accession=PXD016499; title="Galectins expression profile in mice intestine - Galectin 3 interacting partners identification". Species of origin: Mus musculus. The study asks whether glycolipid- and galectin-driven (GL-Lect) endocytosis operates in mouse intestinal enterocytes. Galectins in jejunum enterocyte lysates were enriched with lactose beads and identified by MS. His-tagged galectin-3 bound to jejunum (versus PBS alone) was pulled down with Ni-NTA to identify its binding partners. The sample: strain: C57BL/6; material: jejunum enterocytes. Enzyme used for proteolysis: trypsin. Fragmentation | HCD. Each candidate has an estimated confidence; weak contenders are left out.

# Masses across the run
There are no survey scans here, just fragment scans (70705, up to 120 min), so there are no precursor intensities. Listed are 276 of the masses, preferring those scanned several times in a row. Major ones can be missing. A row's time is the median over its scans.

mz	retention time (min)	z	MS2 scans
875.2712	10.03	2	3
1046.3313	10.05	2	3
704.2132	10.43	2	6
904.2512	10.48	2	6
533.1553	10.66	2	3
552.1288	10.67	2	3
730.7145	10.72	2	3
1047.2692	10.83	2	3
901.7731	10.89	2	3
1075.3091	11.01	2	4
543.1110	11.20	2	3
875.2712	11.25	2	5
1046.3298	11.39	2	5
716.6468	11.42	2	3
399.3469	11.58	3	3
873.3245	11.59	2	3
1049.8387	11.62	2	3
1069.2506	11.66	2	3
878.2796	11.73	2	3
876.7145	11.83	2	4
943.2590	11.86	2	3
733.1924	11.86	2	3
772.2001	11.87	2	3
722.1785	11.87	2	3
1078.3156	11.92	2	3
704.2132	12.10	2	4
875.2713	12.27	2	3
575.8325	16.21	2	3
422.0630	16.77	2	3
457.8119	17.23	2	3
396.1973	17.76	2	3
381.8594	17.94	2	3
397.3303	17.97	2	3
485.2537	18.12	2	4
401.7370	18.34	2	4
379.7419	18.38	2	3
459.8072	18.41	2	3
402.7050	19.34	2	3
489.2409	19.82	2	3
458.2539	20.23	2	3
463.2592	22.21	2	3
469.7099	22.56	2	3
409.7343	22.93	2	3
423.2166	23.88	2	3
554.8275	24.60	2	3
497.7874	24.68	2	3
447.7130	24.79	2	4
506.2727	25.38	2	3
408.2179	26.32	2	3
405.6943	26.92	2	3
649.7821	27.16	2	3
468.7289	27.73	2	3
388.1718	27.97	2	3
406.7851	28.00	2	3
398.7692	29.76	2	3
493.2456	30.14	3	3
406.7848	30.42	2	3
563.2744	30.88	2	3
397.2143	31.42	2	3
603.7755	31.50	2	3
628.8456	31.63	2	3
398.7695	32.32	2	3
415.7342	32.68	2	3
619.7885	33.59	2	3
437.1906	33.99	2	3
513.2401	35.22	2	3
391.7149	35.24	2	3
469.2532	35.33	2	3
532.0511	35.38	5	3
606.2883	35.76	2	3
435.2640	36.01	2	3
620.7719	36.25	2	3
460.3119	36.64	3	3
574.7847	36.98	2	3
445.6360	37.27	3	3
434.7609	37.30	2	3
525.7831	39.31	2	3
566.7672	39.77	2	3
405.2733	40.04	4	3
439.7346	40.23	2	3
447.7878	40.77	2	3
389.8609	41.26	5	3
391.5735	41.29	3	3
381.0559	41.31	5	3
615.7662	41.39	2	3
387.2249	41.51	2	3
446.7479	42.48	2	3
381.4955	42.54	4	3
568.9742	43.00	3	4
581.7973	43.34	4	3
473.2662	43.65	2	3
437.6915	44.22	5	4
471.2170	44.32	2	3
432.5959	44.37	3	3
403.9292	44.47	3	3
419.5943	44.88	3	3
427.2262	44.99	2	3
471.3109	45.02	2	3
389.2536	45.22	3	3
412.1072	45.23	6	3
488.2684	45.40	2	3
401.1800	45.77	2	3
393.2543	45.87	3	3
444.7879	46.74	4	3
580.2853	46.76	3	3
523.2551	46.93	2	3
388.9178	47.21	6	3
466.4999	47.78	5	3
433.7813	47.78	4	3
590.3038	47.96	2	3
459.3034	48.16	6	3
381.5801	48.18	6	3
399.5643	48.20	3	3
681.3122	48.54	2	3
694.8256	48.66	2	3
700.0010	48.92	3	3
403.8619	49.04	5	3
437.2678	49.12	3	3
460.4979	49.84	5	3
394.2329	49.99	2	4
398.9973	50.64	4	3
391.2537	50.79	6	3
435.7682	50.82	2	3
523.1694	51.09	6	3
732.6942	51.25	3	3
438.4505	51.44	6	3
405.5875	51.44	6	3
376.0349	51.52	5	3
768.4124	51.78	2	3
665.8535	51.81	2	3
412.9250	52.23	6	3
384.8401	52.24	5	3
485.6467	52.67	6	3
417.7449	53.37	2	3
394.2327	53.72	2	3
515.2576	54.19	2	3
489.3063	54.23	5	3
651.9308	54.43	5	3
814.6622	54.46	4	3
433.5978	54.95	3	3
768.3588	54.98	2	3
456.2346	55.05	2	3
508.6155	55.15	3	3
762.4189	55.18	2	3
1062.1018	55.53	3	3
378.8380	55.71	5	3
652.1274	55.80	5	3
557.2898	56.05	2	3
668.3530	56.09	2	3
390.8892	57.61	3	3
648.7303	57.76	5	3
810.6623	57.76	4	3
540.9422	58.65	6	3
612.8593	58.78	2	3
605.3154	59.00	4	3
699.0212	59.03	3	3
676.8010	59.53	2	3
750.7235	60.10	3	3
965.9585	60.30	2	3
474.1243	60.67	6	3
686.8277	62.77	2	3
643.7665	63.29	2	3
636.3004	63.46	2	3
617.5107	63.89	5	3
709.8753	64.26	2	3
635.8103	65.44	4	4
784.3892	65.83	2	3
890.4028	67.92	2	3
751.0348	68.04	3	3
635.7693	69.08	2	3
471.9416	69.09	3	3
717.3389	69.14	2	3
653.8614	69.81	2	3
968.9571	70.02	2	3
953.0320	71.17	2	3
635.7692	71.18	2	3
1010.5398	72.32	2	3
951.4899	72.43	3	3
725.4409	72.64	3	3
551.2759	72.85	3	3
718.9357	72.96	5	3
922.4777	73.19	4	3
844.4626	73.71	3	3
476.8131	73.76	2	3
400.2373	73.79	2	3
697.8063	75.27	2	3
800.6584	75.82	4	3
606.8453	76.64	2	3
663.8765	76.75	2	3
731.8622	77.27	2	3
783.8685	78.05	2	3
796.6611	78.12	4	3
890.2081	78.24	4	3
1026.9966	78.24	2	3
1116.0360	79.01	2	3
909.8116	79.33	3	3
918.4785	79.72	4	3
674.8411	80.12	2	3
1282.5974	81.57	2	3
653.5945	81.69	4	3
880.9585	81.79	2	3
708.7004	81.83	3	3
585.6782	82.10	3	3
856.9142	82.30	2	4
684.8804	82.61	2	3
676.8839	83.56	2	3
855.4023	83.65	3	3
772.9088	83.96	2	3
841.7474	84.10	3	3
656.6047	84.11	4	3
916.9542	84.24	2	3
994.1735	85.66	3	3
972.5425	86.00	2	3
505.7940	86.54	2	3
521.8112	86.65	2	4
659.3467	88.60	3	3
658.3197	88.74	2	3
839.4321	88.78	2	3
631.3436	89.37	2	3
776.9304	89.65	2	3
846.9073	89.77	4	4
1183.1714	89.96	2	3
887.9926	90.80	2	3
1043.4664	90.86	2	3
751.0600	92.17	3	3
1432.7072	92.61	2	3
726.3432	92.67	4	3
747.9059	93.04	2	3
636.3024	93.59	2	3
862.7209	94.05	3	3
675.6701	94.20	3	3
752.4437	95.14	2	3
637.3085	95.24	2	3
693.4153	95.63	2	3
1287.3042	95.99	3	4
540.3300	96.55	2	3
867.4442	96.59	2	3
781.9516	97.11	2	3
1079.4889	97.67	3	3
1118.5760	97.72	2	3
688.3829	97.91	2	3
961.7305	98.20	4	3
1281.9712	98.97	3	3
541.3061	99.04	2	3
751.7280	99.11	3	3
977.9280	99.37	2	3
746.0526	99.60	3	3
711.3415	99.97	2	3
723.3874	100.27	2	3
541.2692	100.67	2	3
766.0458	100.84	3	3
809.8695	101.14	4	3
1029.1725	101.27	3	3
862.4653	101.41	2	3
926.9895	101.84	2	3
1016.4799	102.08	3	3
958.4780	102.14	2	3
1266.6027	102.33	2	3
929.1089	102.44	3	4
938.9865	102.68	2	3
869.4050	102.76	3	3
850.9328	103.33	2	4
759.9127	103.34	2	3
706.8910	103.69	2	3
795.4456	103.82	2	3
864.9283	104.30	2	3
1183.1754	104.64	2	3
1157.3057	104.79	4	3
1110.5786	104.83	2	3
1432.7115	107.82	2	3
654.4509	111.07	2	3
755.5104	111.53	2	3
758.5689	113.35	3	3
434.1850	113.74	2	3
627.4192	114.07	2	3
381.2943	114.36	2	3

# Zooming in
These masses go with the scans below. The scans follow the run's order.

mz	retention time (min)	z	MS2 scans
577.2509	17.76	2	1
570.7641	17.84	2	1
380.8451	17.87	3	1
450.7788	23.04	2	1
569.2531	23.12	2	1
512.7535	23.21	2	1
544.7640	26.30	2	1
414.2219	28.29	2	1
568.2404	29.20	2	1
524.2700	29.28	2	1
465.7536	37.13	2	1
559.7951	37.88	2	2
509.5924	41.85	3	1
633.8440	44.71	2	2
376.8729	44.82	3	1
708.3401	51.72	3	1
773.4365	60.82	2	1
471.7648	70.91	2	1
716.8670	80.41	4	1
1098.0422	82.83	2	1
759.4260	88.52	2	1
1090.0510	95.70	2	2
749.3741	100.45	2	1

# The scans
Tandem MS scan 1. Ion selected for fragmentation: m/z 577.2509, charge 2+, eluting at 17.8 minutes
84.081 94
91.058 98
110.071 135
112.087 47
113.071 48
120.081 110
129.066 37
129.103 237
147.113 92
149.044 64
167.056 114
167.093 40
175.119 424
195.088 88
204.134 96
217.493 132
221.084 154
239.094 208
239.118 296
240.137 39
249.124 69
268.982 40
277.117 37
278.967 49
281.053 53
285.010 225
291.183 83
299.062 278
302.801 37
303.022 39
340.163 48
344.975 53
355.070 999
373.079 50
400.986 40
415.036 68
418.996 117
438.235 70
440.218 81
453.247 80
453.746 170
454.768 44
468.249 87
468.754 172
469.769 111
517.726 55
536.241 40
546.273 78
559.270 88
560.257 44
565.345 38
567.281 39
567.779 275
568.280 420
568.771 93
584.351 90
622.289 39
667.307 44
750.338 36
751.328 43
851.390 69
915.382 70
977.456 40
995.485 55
Matched peaks: 84.081 [immonium K-NH3], 110.071 [immonium H], 120.081 [immonium F], 129.103 [y1-H2O], 147.113 [y1], 204.134 [y2], 340.163 [b3], 438.235 [y4], 517.726 [y10-H2O^2], 536.241 [y5-NH3], 667.307 [y7], 750.338 [y8-CH4SO], 851.390 [y9-CH4SO], 915.382 [y9]
Proposed peptide: THTM(ox)GGDFSGK
Match probability: 90%

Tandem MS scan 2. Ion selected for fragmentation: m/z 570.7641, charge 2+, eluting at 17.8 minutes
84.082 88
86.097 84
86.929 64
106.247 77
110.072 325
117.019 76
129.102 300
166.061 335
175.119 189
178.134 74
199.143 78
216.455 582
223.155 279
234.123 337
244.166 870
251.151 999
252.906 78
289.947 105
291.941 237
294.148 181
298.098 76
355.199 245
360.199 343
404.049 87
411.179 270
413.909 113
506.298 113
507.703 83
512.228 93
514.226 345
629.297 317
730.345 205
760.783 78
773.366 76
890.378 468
Matched peaks: 86.097 [immonium L/I], 110.072 [immonium H], 175.119 [y1], 223.155 [a2], 251.151 [b2], 298.098 [internal HC(cam)], 360.199 [y3], 411.179 [b3], 512.228 [b4], 514.226 [y9^2], 629.297 [y6], 730.345 [y7], 890.378 [y8]
Proposed peptide: LHC(cam)TPGN(deam)GQR
Match probability: 95%

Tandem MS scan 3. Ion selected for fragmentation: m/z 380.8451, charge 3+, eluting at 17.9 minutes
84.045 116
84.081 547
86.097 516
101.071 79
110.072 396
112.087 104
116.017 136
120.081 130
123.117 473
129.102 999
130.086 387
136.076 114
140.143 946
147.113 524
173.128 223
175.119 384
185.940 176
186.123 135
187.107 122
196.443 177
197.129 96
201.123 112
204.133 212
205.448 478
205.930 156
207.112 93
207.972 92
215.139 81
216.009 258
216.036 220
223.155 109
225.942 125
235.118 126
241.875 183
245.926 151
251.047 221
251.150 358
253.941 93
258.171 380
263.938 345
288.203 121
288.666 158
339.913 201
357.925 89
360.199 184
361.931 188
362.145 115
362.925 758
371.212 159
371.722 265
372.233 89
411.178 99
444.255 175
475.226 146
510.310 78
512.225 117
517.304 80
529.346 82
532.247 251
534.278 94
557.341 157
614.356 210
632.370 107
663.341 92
The same neutral mass as scan 2, at another charge and at about the same time. Shared peaks include that scan's b2, b3, b4, y1 and y3.
Matched peaks: 84.045 [immonium Q-NH3], 86.097 [immonium L/I], 101.071 [immonium Q], 110.072 [immonium H], 112.087 [immonium R-NH3], 175.119 [y1], 223.155 [a2], 251.150 [b2], 360.199 [y3], 411.178 [b3], 475.226 [y4], 512.225 [b4], 532.247 [y5]
Proposed peptide: LHC(cam)TPGN(deam)GQR
Match probability: 90%

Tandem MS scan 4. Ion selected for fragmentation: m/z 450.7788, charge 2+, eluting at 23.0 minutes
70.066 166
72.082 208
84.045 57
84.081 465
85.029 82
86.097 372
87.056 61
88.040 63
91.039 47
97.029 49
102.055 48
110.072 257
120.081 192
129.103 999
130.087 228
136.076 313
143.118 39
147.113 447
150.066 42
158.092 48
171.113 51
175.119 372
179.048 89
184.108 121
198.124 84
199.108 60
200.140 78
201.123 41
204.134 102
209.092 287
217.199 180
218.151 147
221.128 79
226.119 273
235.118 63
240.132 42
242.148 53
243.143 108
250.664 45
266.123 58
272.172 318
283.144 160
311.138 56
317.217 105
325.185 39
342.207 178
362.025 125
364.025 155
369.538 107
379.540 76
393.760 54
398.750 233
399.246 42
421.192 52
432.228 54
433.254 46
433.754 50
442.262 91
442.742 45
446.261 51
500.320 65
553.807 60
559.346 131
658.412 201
Matched peaks: 72.082 [immonium V], 84.045 [immonium E-H2O], 84.081 [immonium K-NH3], 86.097 [immonium L/I], 87.056 [a1], 102.055 [immonium E], 129.103 [y1-H2O], 130.087 [y1-NH3], 147.113 [y1], 200.140 [y2-H2O], 201.123 [y2-NH3], 218.151 [y2], 226.119 [b2-NH3], 243.143 [b2], 317.217 [y3], 325.185 [b3-NH3], 342.207 [b3], 393.760 [y7^2], 442.262 [precursor-NH3^2], 446.261 [y4], 559.346 [y5], 658.412 [y6]
Proposed peptide: NKVLEVAK
Match probability: 99%

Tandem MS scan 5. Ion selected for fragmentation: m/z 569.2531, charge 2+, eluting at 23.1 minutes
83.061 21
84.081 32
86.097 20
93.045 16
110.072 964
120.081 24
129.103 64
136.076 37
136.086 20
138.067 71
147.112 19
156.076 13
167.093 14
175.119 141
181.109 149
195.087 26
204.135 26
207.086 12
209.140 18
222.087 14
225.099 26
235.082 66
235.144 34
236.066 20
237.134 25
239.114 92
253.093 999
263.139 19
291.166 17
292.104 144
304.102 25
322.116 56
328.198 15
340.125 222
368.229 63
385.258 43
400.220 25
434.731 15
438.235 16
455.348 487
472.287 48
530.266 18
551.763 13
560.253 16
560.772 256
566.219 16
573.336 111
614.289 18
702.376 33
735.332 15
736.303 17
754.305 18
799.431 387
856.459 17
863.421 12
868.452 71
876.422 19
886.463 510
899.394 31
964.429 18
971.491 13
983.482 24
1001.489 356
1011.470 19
Against scan 1, this peptide measures about 16.00 Da lighter. Recurring here: scan 1's y1, y2 and y4. Moved by the same mass: that scan's y9 to 899.394.
Matched peaks: 84.081 [immonium K-NH3], 110.072 [immonium H], 120.081 [immonium F], 129.103 [y1-H2O], 147.112 [y1], 204.135 [y2], 239.114 [b2], 291.166 [y3], 438.235 [y4], 560.253 [precursor-H2O^2], 899.394 [y9]
Proposed peptide: THTMGGDFSGK
Match probability: 95%

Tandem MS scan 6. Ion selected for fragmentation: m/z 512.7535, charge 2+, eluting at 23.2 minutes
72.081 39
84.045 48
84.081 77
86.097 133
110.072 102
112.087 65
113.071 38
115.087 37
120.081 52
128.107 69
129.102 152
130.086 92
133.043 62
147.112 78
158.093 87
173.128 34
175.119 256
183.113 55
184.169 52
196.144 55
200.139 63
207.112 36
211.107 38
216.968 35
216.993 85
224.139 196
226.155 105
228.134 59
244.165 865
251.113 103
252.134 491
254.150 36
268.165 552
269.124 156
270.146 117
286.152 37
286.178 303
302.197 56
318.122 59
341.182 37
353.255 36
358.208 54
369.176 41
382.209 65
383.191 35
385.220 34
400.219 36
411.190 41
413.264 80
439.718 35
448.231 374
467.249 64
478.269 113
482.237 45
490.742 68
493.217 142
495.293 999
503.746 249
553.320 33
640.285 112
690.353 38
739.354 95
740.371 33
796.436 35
Matched peaks: 72.081 [immonium V], 84.045 [immonium E-H2O], 112.087 [immonium R-NH3], 120.081 [immonium F], 133.043 [immonium C(cam)], 158.093 [y1-NH3], 175.119 [y1], 269.124 [b2-NH3], 286.152 [b2], 318.122 [y2-NH3], 385.220 [b3], 439.718 [y7-NH3^2], 448.231 [y7^2], 493.217 [y4], 503.746 [precursor-H2O^2], 640.285 [y5], 690.353 [b6], 739.354 [y6]
Proposed peptide: ERVFGTC(cam)R
Match probability: 99%

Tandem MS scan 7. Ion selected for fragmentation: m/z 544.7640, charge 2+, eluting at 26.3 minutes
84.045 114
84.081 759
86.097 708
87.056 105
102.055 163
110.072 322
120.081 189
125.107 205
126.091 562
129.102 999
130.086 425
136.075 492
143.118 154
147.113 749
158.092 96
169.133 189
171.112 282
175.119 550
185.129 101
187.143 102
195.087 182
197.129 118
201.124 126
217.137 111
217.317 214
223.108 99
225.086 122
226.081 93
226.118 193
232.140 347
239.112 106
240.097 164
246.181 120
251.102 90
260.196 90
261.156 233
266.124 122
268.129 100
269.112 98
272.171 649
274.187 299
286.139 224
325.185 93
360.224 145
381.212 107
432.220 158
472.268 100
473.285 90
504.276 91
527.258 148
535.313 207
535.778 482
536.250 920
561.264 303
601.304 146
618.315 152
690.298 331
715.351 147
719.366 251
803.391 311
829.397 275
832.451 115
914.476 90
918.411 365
Matched peaks: 84.045 [immonium E-H2O], 84.081 [immonium K-NH3], 86.097 [immonium L/I], 102.055 [immonium E], 143.118 [a1], 158.092 [y1-NH3], 171.112 [b1], 175.119 [y1], 232.140 [y2], 268.129 [b2-H2O], 269.112 [b2-NH3], 286.139 [b2], 381.212 [b3-H2O], 432.220 [y4], 536.250 [precursor-NH3^2], 561.264 [y5], 690.298 [y6], 803.391 [y7], 918.411 [y8]
Proposed peptide: (ac)-KDLEEAEGR
Match probability: 90%

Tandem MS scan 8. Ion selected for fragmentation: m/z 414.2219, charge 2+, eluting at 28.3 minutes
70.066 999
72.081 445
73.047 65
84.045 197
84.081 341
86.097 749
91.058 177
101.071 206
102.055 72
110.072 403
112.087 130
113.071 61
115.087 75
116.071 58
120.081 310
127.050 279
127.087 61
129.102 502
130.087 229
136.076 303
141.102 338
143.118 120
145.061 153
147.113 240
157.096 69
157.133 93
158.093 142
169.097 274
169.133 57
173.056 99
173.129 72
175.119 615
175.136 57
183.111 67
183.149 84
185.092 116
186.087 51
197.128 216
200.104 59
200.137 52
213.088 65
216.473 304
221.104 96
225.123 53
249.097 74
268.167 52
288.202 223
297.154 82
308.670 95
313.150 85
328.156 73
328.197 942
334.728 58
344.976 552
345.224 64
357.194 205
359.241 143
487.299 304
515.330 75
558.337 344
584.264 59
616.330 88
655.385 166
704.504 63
Matched peaks: 70.066 [immonium P], 84.045 [immonium Q-NH3], 86.097 [immonium L/I], 101.071 [immonium Q], 112.087 [immonium R-NH3], 145.061 [a2], 158.093 [y1-NH3], 173.056 [b2], 175.119 [y1], 288.202 [y2], 297.154 [internal PAQ], 328.197 [y6^2], 359.241 [y3], 487.299 [y4], 558.337 [y5], 655.385 [y6]
Proposed peptide: GDPAQALR
Match probability: 99%

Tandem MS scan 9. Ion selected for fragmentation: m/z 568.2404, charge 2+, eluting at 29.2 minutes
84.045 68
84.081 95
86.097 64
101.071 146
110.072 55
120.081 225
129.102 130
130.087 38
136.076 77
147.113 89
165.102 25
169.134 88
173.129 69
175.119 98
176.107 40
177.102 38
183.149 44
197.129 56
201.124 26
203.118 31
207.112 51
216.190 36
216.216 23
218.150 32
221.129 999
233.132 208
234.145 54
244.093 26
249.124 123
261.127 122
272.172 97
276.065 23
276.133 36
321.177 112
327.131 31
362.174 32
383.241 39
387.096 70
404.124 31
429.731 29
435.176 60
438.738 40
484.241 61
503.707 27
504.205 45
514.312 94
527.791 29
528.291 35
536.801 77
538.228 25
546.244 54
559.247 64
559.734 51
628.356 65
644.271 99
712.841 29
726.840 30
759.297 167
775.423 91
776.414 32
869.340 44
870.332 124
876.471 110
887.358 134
Matched peaks: 84.045 [immonium Q-NH3], 84.081 [immonium K-NH3], 101.071 [immonium Q], 120.081 [immonium F], 129.102 [y1-H2O], 130.087 [y1-NH3], 136.076 [immonium Y], 147.113 [y1], 221.129 [a2], 234.145 [y2], 244.093 [internal QD], 249.124 [b2], 276.065 [internal DC(cam)], 276.133 [internal FQ], 321.177 [y3], 404.124 [internal QDC(cam)], 435.176 [y7-H2O^2], 484.241 [y4], 644.271 [y5], 759.297 [y6], 869.340 [y7-H2O], 870.332 [y7-NH3], 887.358 [y7]
Proposed peptide: TFQDC(cam)YSSK
Match probability: 99%

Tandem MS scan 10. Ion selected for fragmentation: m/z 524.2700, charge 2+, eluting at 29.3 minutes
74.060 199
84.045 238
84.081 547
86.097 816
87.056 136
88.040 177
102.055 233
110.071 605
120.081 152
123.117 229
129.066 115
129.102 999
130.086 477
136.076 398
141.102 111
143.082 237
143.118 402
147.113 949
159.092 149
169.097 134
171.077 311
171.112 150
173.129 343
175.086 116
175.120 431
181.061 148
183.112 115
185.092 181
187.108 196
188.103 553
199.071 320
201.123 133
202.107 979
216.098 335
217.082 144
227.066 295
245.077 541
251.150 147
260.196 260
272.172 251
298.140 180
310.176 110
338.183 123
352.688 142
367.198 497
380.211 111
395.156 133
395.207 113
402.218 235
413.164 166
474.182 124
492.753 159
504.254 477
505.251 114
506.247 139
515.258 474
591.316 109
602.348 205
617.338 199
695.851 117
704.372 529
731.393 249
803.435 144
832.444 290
Matched peaks: 74.060 [immonium T], 84.045 [immonium E-H2O], 84.081 [immonium K-NH3], 86.097 [immonium L/I], 87.056 [a1], 88.040 [immonium D], 102.055 [immonium E], 129.102 [y1-H2O], 130.086 [y1-NH3], 147.113 [y1], 188.103 [a2], 199.071 [b2-NH3], 216.098 [b2], 260.196 [y2], 474.182 [internal TEQD], 515.258 [precursor-H2O^2], 602.348 [y5], 731.393 [y6], 832.444 [y7]
Proposed peptide: NTTEQDVLK
Match probability: 99%

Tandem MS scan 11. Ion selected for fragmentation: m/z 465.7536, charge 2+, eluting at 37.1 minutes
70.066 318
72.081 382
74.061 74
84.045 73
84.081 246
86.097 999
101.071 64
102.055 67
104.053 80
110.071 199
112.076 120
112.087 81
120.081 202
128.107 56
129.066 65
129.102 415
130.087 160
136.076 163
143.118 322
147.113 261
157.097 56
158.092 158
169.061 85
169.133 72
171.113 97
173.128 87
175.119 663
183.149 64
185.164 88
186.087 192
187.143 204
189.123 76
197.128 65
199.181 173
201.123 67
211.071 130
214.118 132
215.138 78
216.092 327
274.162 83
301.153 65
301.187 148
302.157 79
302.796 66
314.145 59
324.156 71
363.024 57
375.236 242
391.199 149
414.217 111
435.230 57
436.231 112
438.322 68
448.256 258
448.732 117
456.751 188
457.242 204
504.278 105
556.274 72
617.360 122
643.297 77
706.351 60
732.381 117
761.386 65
Matched peaks: 84.045 [immonium E-H2O], 86.097 [immonium L/I], 102.055 [immonium E], 112.087 [immonium R-NH3], 158.092 [y1-NH3], 175.119 [y1], 314.145 [b2], 375.236 [y3], 456.751 [precursor-H2O^2], 457.242 [precursor-NH3^2], 504.278 [y4], 556.274 [b4], 617.360 [y5], 643.297 [b5], 732.381 [y6]
Proposed peptide: (ac)-RDLESLR
Match probability: 80%
Runners-up: another sequence or form (confidence 20%)

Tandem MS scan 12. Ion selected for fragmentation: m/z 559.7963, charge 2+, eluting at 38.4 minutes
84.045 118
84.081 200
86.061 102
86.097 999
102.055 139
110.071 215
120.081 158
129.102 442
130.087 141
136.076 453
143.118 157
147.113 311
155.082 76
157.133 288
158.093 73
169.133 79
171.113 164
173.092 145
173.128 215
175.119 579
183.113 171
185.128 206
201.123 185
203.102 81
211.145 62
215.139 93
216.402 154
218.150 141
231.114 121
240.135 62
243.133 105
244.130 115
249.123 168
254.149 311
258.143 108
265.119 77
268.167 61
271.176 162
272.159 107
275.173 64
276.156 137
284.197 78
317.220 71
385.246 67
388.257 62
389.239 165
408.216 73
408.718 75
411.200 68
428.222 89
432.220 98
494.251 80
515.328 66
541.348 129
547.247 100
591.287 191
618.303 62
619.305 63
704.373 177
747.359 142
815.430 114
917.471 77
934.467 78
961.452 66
Matched peaks: 84.045 [immonium E-H2O], 84.081 [immonium K-NH3], 86.097 [immonium L/I], 102.055 [immonium E], 110.071 [immonium H], 129.102 [y1-H2O], 130.087 [y1-NH3], 136.076 [immonium Y], 147.113 [y1], 157.133 [a2], 185.128 [b2], 258.143 [y2-NH3], 268.167 [b3-H2O], 275.173 [y2], 411.200 [y3-NH3], 428.222 [y3], 494.251 [y8-H2O^2], 591.287 [y4], 704.373 [y5], 934.467 [y7]
Proposed peptide: LATELYH(ox)QK
Match probability: 90%

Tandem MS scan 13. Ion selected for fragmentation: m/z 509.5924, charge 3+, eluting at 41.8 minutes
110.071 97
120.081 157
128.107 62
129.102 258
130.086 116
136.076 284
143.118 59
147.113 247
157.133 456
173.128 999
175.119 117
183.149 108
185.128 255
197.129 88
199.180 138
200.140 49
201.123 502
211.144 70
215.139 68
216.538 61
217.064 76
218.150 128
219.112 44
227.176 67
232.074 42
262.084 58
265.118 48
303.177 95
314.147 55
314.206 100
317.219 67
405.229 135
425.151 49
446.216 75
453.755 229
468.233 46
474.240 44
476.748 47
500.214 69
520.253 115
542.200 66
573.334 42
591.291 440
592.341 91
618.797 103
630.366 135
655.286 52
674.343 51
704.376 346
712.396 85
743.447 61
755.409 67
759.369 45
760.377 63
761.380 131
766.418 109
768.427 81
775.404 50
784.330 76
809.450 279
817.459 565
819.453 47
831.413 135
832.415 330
Matched peaks: 110.071 [immonium H], 129.102 [y1-H2O], 130.086 [y1-NH3], 147.113 [y1], 200.140 [y2-H2O], 201.123 [y2-NH3], 218.150 [y2], 542.200 [b4], 573.334 [y5], 591.291 [b10^2], 630.366 [y6], 655.286 [b5], 743.447 [y7], 784.330 [b6]
Proposed peptide: M(ox)EHQLELGNLQAK
Match probability: 99%
Probable co-eluting peptide: TVLIAC(cam)NVK [z=2] - 314.206 [b3], 520.253 [y4], 704.376 [y6], 817.459 [y7]

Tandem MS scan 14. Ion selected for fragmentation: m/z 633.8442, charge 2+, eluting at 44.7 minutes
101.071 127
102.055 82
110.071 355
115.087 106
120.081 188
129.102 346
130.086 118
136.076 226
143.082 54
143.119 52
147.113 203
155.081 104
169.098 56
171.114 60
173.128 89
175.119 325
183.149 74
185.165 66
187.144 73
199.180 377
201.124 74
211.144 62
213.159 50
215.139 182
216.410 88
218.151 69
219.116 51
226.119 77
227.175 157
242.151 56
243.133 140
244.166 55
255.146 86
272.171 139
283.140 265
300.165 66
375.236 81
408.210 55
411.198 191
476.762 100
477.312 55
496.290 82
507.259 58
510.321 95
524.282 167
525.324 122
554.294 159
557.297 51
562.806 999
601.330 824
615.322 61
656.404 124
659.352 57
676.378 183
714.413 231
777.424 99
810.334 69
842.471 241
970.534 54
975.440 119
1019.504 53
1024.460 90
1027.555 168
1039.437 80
Matched peaks: 101.071 [immonium Q], 102.055 [immonium E], 115.087 [a2], 143.082 [b2], 175.119 [y1], 226.119 [internal APG], 283.140 [internal PGQ], 375.236 [y3], 411.198 [internal PGQQ], 476.762 [y8-H2O^2], 524.282 [internal PGQQL], 554.294 [y10-NH3^2], 562.806 [y10^2], 601.330 [y5], 714.413 [y6], 842.471 [y7], 970.534 [y8], 1027.555 [y9]
Proposed peptide: AAPGQQLPESLR
Match probability: 99%

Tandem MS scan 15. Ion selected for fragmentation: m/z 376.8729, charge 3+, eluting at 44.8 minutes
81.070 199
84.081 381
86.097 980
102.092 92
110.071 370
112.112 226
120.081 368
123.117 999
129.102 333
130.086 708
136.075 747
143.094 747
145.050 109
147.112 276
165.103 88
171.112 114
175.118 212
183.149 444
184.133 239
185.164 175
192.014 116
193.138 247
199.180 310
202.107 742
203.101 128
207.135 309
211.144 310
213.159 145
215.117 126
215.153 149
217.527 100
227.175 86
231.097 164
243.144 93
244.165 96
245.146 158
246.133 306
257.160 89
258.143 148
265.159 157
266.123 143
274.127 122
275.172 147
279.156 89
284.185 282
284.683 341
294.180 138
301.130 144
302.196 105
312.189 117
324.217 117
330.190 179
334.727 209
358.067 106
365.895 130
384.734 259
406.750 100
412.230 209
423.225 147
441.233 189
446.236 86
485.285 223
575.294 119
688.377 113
Matched peaks: 84.081 [immonium K-NH3], 86.097 [immonium L/I], 110.071 [immonium H], 112.112 [a1], 129.102 [y1-H2O], 130.086 [y1-NH3], 136.075 [immonium Y], 147.112 [y1], 183.149 [a2], 211.144 [b2], 257.160 [y2-H2O], 258.143 [y2-NH3], 275.172 [y2], 294.180 [b3-H2O], 312.189 [b3], 412.230 [y3], 423.225 [b4-H2O], 441.233 [b4], 575.294 [y4], 688.377 [y5]
Proposed peptide: (+26)-LATELYHQK
Match probability: 85%
Runners-up: another sequence or form (confidence 15%)

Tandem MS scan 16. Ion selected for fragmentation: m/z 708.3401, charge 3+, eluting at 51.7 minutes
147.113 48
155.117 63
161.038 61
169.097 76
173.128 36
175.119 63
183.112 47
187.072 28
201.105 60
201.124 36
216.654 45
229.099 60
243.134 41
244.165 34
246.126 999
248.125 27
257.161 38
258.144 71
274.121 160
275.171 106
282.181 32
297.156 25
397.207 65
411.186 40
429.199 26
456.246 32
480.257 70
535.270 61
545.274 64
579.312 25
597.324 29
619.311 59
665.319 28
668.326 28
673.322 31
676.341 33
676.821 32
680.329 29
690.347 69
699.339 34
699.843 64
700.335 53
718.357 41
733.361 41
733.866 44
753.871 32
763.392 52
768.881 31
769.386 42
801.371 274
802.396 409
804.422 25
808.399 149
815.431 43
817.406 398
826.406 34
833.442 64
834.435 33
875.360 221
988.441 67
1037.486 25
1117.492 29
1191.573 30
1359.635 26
Matched peaks: -
Proposed peptide: unknown

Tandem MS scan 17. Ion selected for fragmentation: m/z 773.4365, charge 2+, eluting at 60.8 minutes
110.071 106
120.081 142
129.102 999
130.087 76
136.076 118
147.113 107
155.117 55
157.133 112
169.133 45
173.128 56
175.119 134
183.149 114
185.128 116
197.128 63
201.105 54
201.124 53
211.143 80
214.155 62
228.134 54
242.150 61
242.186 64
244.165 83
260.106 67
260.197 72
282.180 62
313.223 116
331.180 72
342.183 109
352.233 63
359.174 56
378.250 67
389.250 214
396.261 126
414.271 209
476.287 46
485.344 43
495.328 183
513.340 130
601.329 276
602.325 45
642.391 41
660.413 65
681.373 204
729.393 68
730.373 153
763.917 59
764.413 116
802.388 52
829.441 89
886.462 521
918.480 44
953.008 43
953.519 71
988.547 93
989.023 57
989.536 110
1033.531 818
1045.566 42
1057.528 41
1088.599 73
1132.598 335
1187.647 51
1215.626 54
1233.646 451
Matched peaks: 120.081 [immonium F], 157.133 [a2], 173.128 [internal TV-CO], 175.119 [y1], 185.128 [b2], 201.124 [internal TV], 242.186 [internal LK], 313.223 [b3], 389.250 [y3], 396.261 [b4-H2O], 414.271 [b4], 476.287 [internal KTVF], 485.344 [a5], 495.328 [b5-H2O], 513.340 [b5], 601.329 [y5], 642.391 [b6-H2O], 660.413 [b6], 681.373 [y12^2], 730.373 [y6], 829.441 [y7], 886.462 [y8], 1033.531 [y9], 1132.598 [y10], 1215.626 [y11-H2O], 1233.646 [y11]
Proposed peptide: ALKTVFGVEPDLTR
Match probability: 99%

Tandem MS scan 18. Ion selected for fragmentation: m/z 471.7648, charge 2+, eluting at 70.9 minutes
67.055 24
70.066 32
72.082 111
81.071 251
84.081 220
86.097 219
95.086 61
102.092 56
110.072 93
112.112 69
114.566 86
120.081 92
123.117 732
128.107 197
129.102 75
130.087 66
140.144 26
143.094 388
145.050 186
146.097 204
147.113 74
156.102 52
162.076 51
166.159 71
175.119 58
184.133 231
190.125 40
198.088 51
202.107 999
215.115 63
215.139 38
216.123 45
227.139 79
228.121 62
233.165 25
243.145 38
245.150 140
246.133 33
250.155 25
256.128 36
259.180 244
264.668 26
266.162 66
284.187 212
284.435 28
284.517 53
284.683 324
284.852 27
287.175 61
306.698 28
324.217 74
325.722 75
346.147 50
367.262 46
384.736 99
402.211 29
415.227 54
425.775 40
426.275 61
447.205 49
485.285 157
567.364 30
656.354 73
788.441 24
Matched peaks: 72.082 [immonium V], 84.081 [immonium K-NH3], 86.097 [immonium L/I], 110.072 [immonium H], 112.112 [a1], 120.081 [immonium F], 129.102 [y1-H2O], 130.087 [y1-NH3], 147.113 [y1], 259.180 [a2], 266.162 [y2-H2O], 287.175 [b2], 402.211 [y6^2], 447.205 [b3], 656.354 [y5]
Proposed peptide: (+26)-IFC(cam)LVHK
Match probability: 55%
Runners-up: another sequence or form (confidence 45%)

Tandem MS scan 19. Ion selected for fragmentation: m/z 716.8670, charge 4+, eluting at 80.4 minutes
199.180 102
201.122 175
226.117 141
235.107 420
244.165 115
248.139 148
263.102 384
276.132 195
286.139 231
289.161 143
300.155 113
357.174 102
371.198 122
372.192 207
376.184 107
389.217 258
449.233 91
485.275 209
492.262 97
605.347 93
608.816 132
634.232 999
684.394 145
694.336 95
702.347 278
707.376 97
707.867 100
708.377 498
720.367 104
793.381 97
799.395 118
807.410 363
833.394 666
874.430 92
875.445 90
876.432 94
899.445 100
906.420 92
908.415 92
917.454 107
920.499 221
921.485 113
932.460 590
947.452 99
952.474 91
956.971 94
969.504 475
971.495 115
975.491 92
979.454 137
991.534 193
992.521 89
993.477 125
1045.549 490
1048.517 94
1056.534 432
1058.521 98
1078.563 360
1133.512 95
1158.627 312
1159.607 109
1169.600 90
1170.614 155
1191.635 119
Matched peaks: 286.139 [b3], 357.174 [b4], 492.262 [y4], 605.347 [y5], 720.367 [y6], 807.410 [y7], 920.499 [y8], 991.534 [y9], 1078.563 [y10], 1191.635 [y11]
Proposed peptide: VADALAS(fo)AAGHLDDLPGALSALSDLHAHK
Match probability: 30%
Runners-up: another sequence or form (confidence 70%)

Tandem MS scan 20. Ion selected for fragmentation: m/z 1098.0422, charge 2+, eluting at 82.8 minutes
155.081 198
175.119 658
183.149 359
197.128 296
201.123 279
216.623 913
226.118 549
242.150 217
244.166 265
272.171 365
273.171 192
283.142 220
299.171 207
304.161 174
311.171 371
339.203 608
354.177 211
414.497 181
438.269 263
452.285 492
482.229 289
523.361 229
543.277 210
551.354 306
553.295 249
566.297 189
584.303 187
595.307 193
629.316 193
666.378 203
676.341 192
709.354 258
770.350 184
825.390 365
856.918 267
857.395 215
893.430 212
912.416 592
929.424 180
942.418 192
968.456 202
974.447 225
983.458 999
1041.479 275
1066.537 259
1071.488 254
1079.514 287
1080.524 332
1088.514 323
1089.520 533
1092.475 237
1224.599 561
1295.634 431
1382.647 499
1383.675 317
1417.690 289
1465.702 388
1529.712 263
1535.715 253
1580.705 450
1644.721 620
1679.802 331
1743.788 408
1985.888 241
Matched peaks: 175.119 [y1], 183.149 [a2], 226.118 [internal PQ], 242.150 [internal QL], 304.161 [y2], 339.203 [b3], 438.269 [internal PQLV], 452.285 [b4], 523.361 [a5], 551.354 [b5], 553.295 [internal PQLVD], 566.297 [y4], 666.378 [b6], 825.390 [y7], 912.416 [y8], 983.458 [y9], 1079.514 [y10-NH3], 1080.524 [y10-NH3 M+1], 1089.520 [precursor-NH3^2], 1224.599 [y11], 1295.634 [y12], 1382.647 [y13], 1465.702 [y14-CH4SO], 1529.712 [y14], 1644.721 [y15], 1679.802 [y16-CH4SO], 1743.788 [y16]
Proposed peptide: LPQLVDM(ox)SAQIASGMAYVER
Match probability: 99%

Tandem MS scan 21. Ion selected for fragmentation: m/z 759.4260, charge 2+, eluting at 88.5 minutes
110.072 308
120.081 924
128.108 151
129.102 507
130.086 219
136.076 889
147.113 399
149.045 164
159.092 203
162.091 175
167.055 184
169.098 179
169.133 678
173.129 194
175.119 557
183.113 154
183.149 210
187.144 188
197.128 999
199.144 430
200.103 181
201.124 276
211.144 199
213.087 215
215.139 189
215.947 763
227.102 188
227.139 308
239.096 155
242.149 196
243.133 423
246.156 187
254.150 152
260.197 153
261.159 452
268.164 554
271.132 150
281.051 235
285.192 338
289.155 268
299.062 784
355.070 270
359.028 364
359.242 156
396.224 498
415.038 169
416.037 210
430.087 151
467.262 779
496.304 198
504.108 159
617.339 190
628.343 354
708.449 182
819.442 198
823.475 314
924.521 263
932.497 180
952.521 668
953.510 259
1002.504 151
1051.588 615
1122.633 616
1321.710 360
Matched peaks: 110.072 [immonium H], 169.133 [a2], 175.119 [y1], 197.128 [b2], 246.156 [y2], 268.164 [b3], 359.242 [y3], 396.224 [b4], 467.262 [b5], 496.304 [y4], 617.339 [y11-NH3^2], 628.343 [b12-NH3^2], 708.449 [y6], 823.475 [y7], 952.521 [y8], 1051.588 [y9], 1122.633 [y10], 1321.710 [y12]
Proposed peptide: (+26)-VAAQAVEDVLHIAR
Match probability: 90%

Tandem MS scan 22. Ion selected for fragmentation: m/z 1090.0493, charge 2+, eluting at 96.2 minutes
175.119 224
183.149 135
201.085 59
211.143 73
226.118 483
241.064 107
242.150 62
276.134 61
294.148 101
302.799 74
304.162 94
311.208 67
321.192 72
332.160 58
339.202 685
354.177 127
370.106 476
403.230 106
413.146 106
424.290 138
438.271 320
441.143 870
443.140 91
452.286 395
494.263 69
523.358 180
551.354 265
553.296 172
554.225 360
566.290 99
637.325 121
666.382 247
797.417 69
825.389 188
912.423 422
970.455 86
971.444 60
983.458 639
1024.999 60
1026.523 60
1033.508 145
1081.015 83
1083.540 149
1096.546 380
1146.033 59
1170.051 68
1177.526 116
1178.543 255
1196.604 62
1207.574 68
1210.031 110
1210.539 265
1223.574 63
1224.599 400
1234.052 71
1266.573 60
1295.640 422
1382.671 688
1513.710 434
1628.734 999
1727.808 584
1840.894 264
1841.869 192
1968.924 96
Against scan 20, this peptide measures about 15.99 Da lighter. Recurring here: scan 20's y2, y4, y7, y8, y9, y11, y12 and y13. Shifted by that mass: scan 20's y14 to 1513.710, y15 to 1628.734, y16 to 1727.808.
Matched peaks: 175.119 [y1], 183.149 [a2], 211.143 [b2], 226.118 [internal PQ], 242.150 [internal QL], 304.162 [y2], 311.208 [a3], 321.192 [b3-H2O], 339.202 [b3], 403.230 [y3], 424.290 [a4], 438.271 [internal PQLV], 452.286 [b4], 523.358 [a5], 551.354 [b5], 553.296 [internal PQLVD], 566.290 [y4], 637.325 [y5], 666.382 [b6], 797.417 [b7], 825.389 [y7], 912.423 [y8], 983.458 [y9], 1024.999 [y19-NH3^2], 1033.508 [y19^2], 1083.540 [b10], 1096.546 [y10], 1207.574 [y11-NH3], 1224.599 [y11], 1295.640 [y12], 1382.671 [y13], 1513.710 [y14], 1628.734 [y15], 1727.808 [y16], 1840.894 [y17], 1968.924 [y18]
Proposed peptide: LPQLVDMSAQIASGMAYVER
Match probability: 99%

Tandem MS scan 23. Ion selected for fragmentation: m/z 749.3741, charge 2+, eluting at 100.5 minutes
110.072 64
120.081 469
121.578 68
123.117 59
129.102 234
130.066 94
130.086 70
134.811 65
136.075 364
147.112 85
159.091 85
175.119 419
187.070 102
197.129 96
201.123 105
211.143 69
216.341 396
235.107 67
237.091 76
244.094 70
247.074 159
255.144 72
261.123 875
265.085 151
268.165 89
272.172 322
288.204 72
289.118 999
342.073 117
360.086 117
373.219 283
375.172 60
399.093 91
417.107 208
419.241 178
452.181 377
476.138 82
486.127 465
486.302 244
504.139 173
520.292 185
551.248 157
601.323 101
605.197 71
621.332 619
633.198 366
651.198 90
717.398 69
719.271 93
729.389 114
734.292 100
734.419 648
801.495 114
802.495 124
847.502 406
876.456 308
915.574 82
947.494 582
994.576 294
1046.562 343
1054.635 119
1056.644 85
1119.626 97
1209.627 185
Matched peaks: 120.081 [immonium F], 136.075 [immonium Y], 175.119 [y1], 211.143 [internal LP], 244.094 [internal QD], 261.123 [a2], 289.118 [b2], 373.219 [y3], 452.181 [b3], 486.302 [y4], 551.248 [b4], 729.389 [y6], 876.456 [y7], 947.494 [y8], 1046.562 [y9], 1209.627 [y10]
Proposed peptide: (+26)-DFYVAFQDLPTR
Match probability: 85%
Runners-up: another sequence or form (confidence 15%)

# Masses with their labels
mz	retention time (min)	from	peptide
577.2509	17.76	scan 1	THTM(ox)GGDFSGK
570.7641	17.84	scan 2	LHC(cam)TPGN(deam)GQR
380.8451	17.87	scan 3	LHC(cam)TPGN(deam)GQR
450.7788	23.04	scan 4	NKVLEVAK
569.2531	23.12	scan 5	THTMGGDFSGK
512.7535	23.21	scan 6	ERVFGTC(cam)R
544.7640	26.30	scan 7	(ac)-KDLEEAEGR
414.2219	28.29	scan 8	GDPAQALR
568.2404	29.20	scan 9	TFQDC(cam)YSSK
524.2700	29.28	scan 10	NTTEQDVLK
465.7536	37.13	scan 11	(ac)-RDLESLR (uncertain)
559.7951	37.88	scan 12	LATELYH(ox)QK
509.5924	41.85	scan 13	M(ox)EHQLELGNLQAK
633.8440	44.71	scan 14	AAPGQQLPESLR
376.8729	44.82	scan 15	(+26)-LATELYHQK
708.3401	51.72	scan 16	no label
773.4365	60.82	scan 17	ALKTVFGVEPDLTR
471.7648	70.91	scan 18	(+26)-IFC(cam)LVHK (uncertain)
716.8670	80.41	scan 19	VADALAS(fo)AAGHLDDLPGALSALSDLHAHK (only a guess)
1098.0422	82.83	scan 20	LPQLVDM(ox)SAQIASGMAYVER
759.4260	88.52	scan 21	(+26)-VAAQAVEDVLHIAR
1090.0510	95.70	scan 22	LPQLVDMSAQIASGMAYVER
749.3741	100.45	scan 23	(+26)-DFYVAFQDLPTR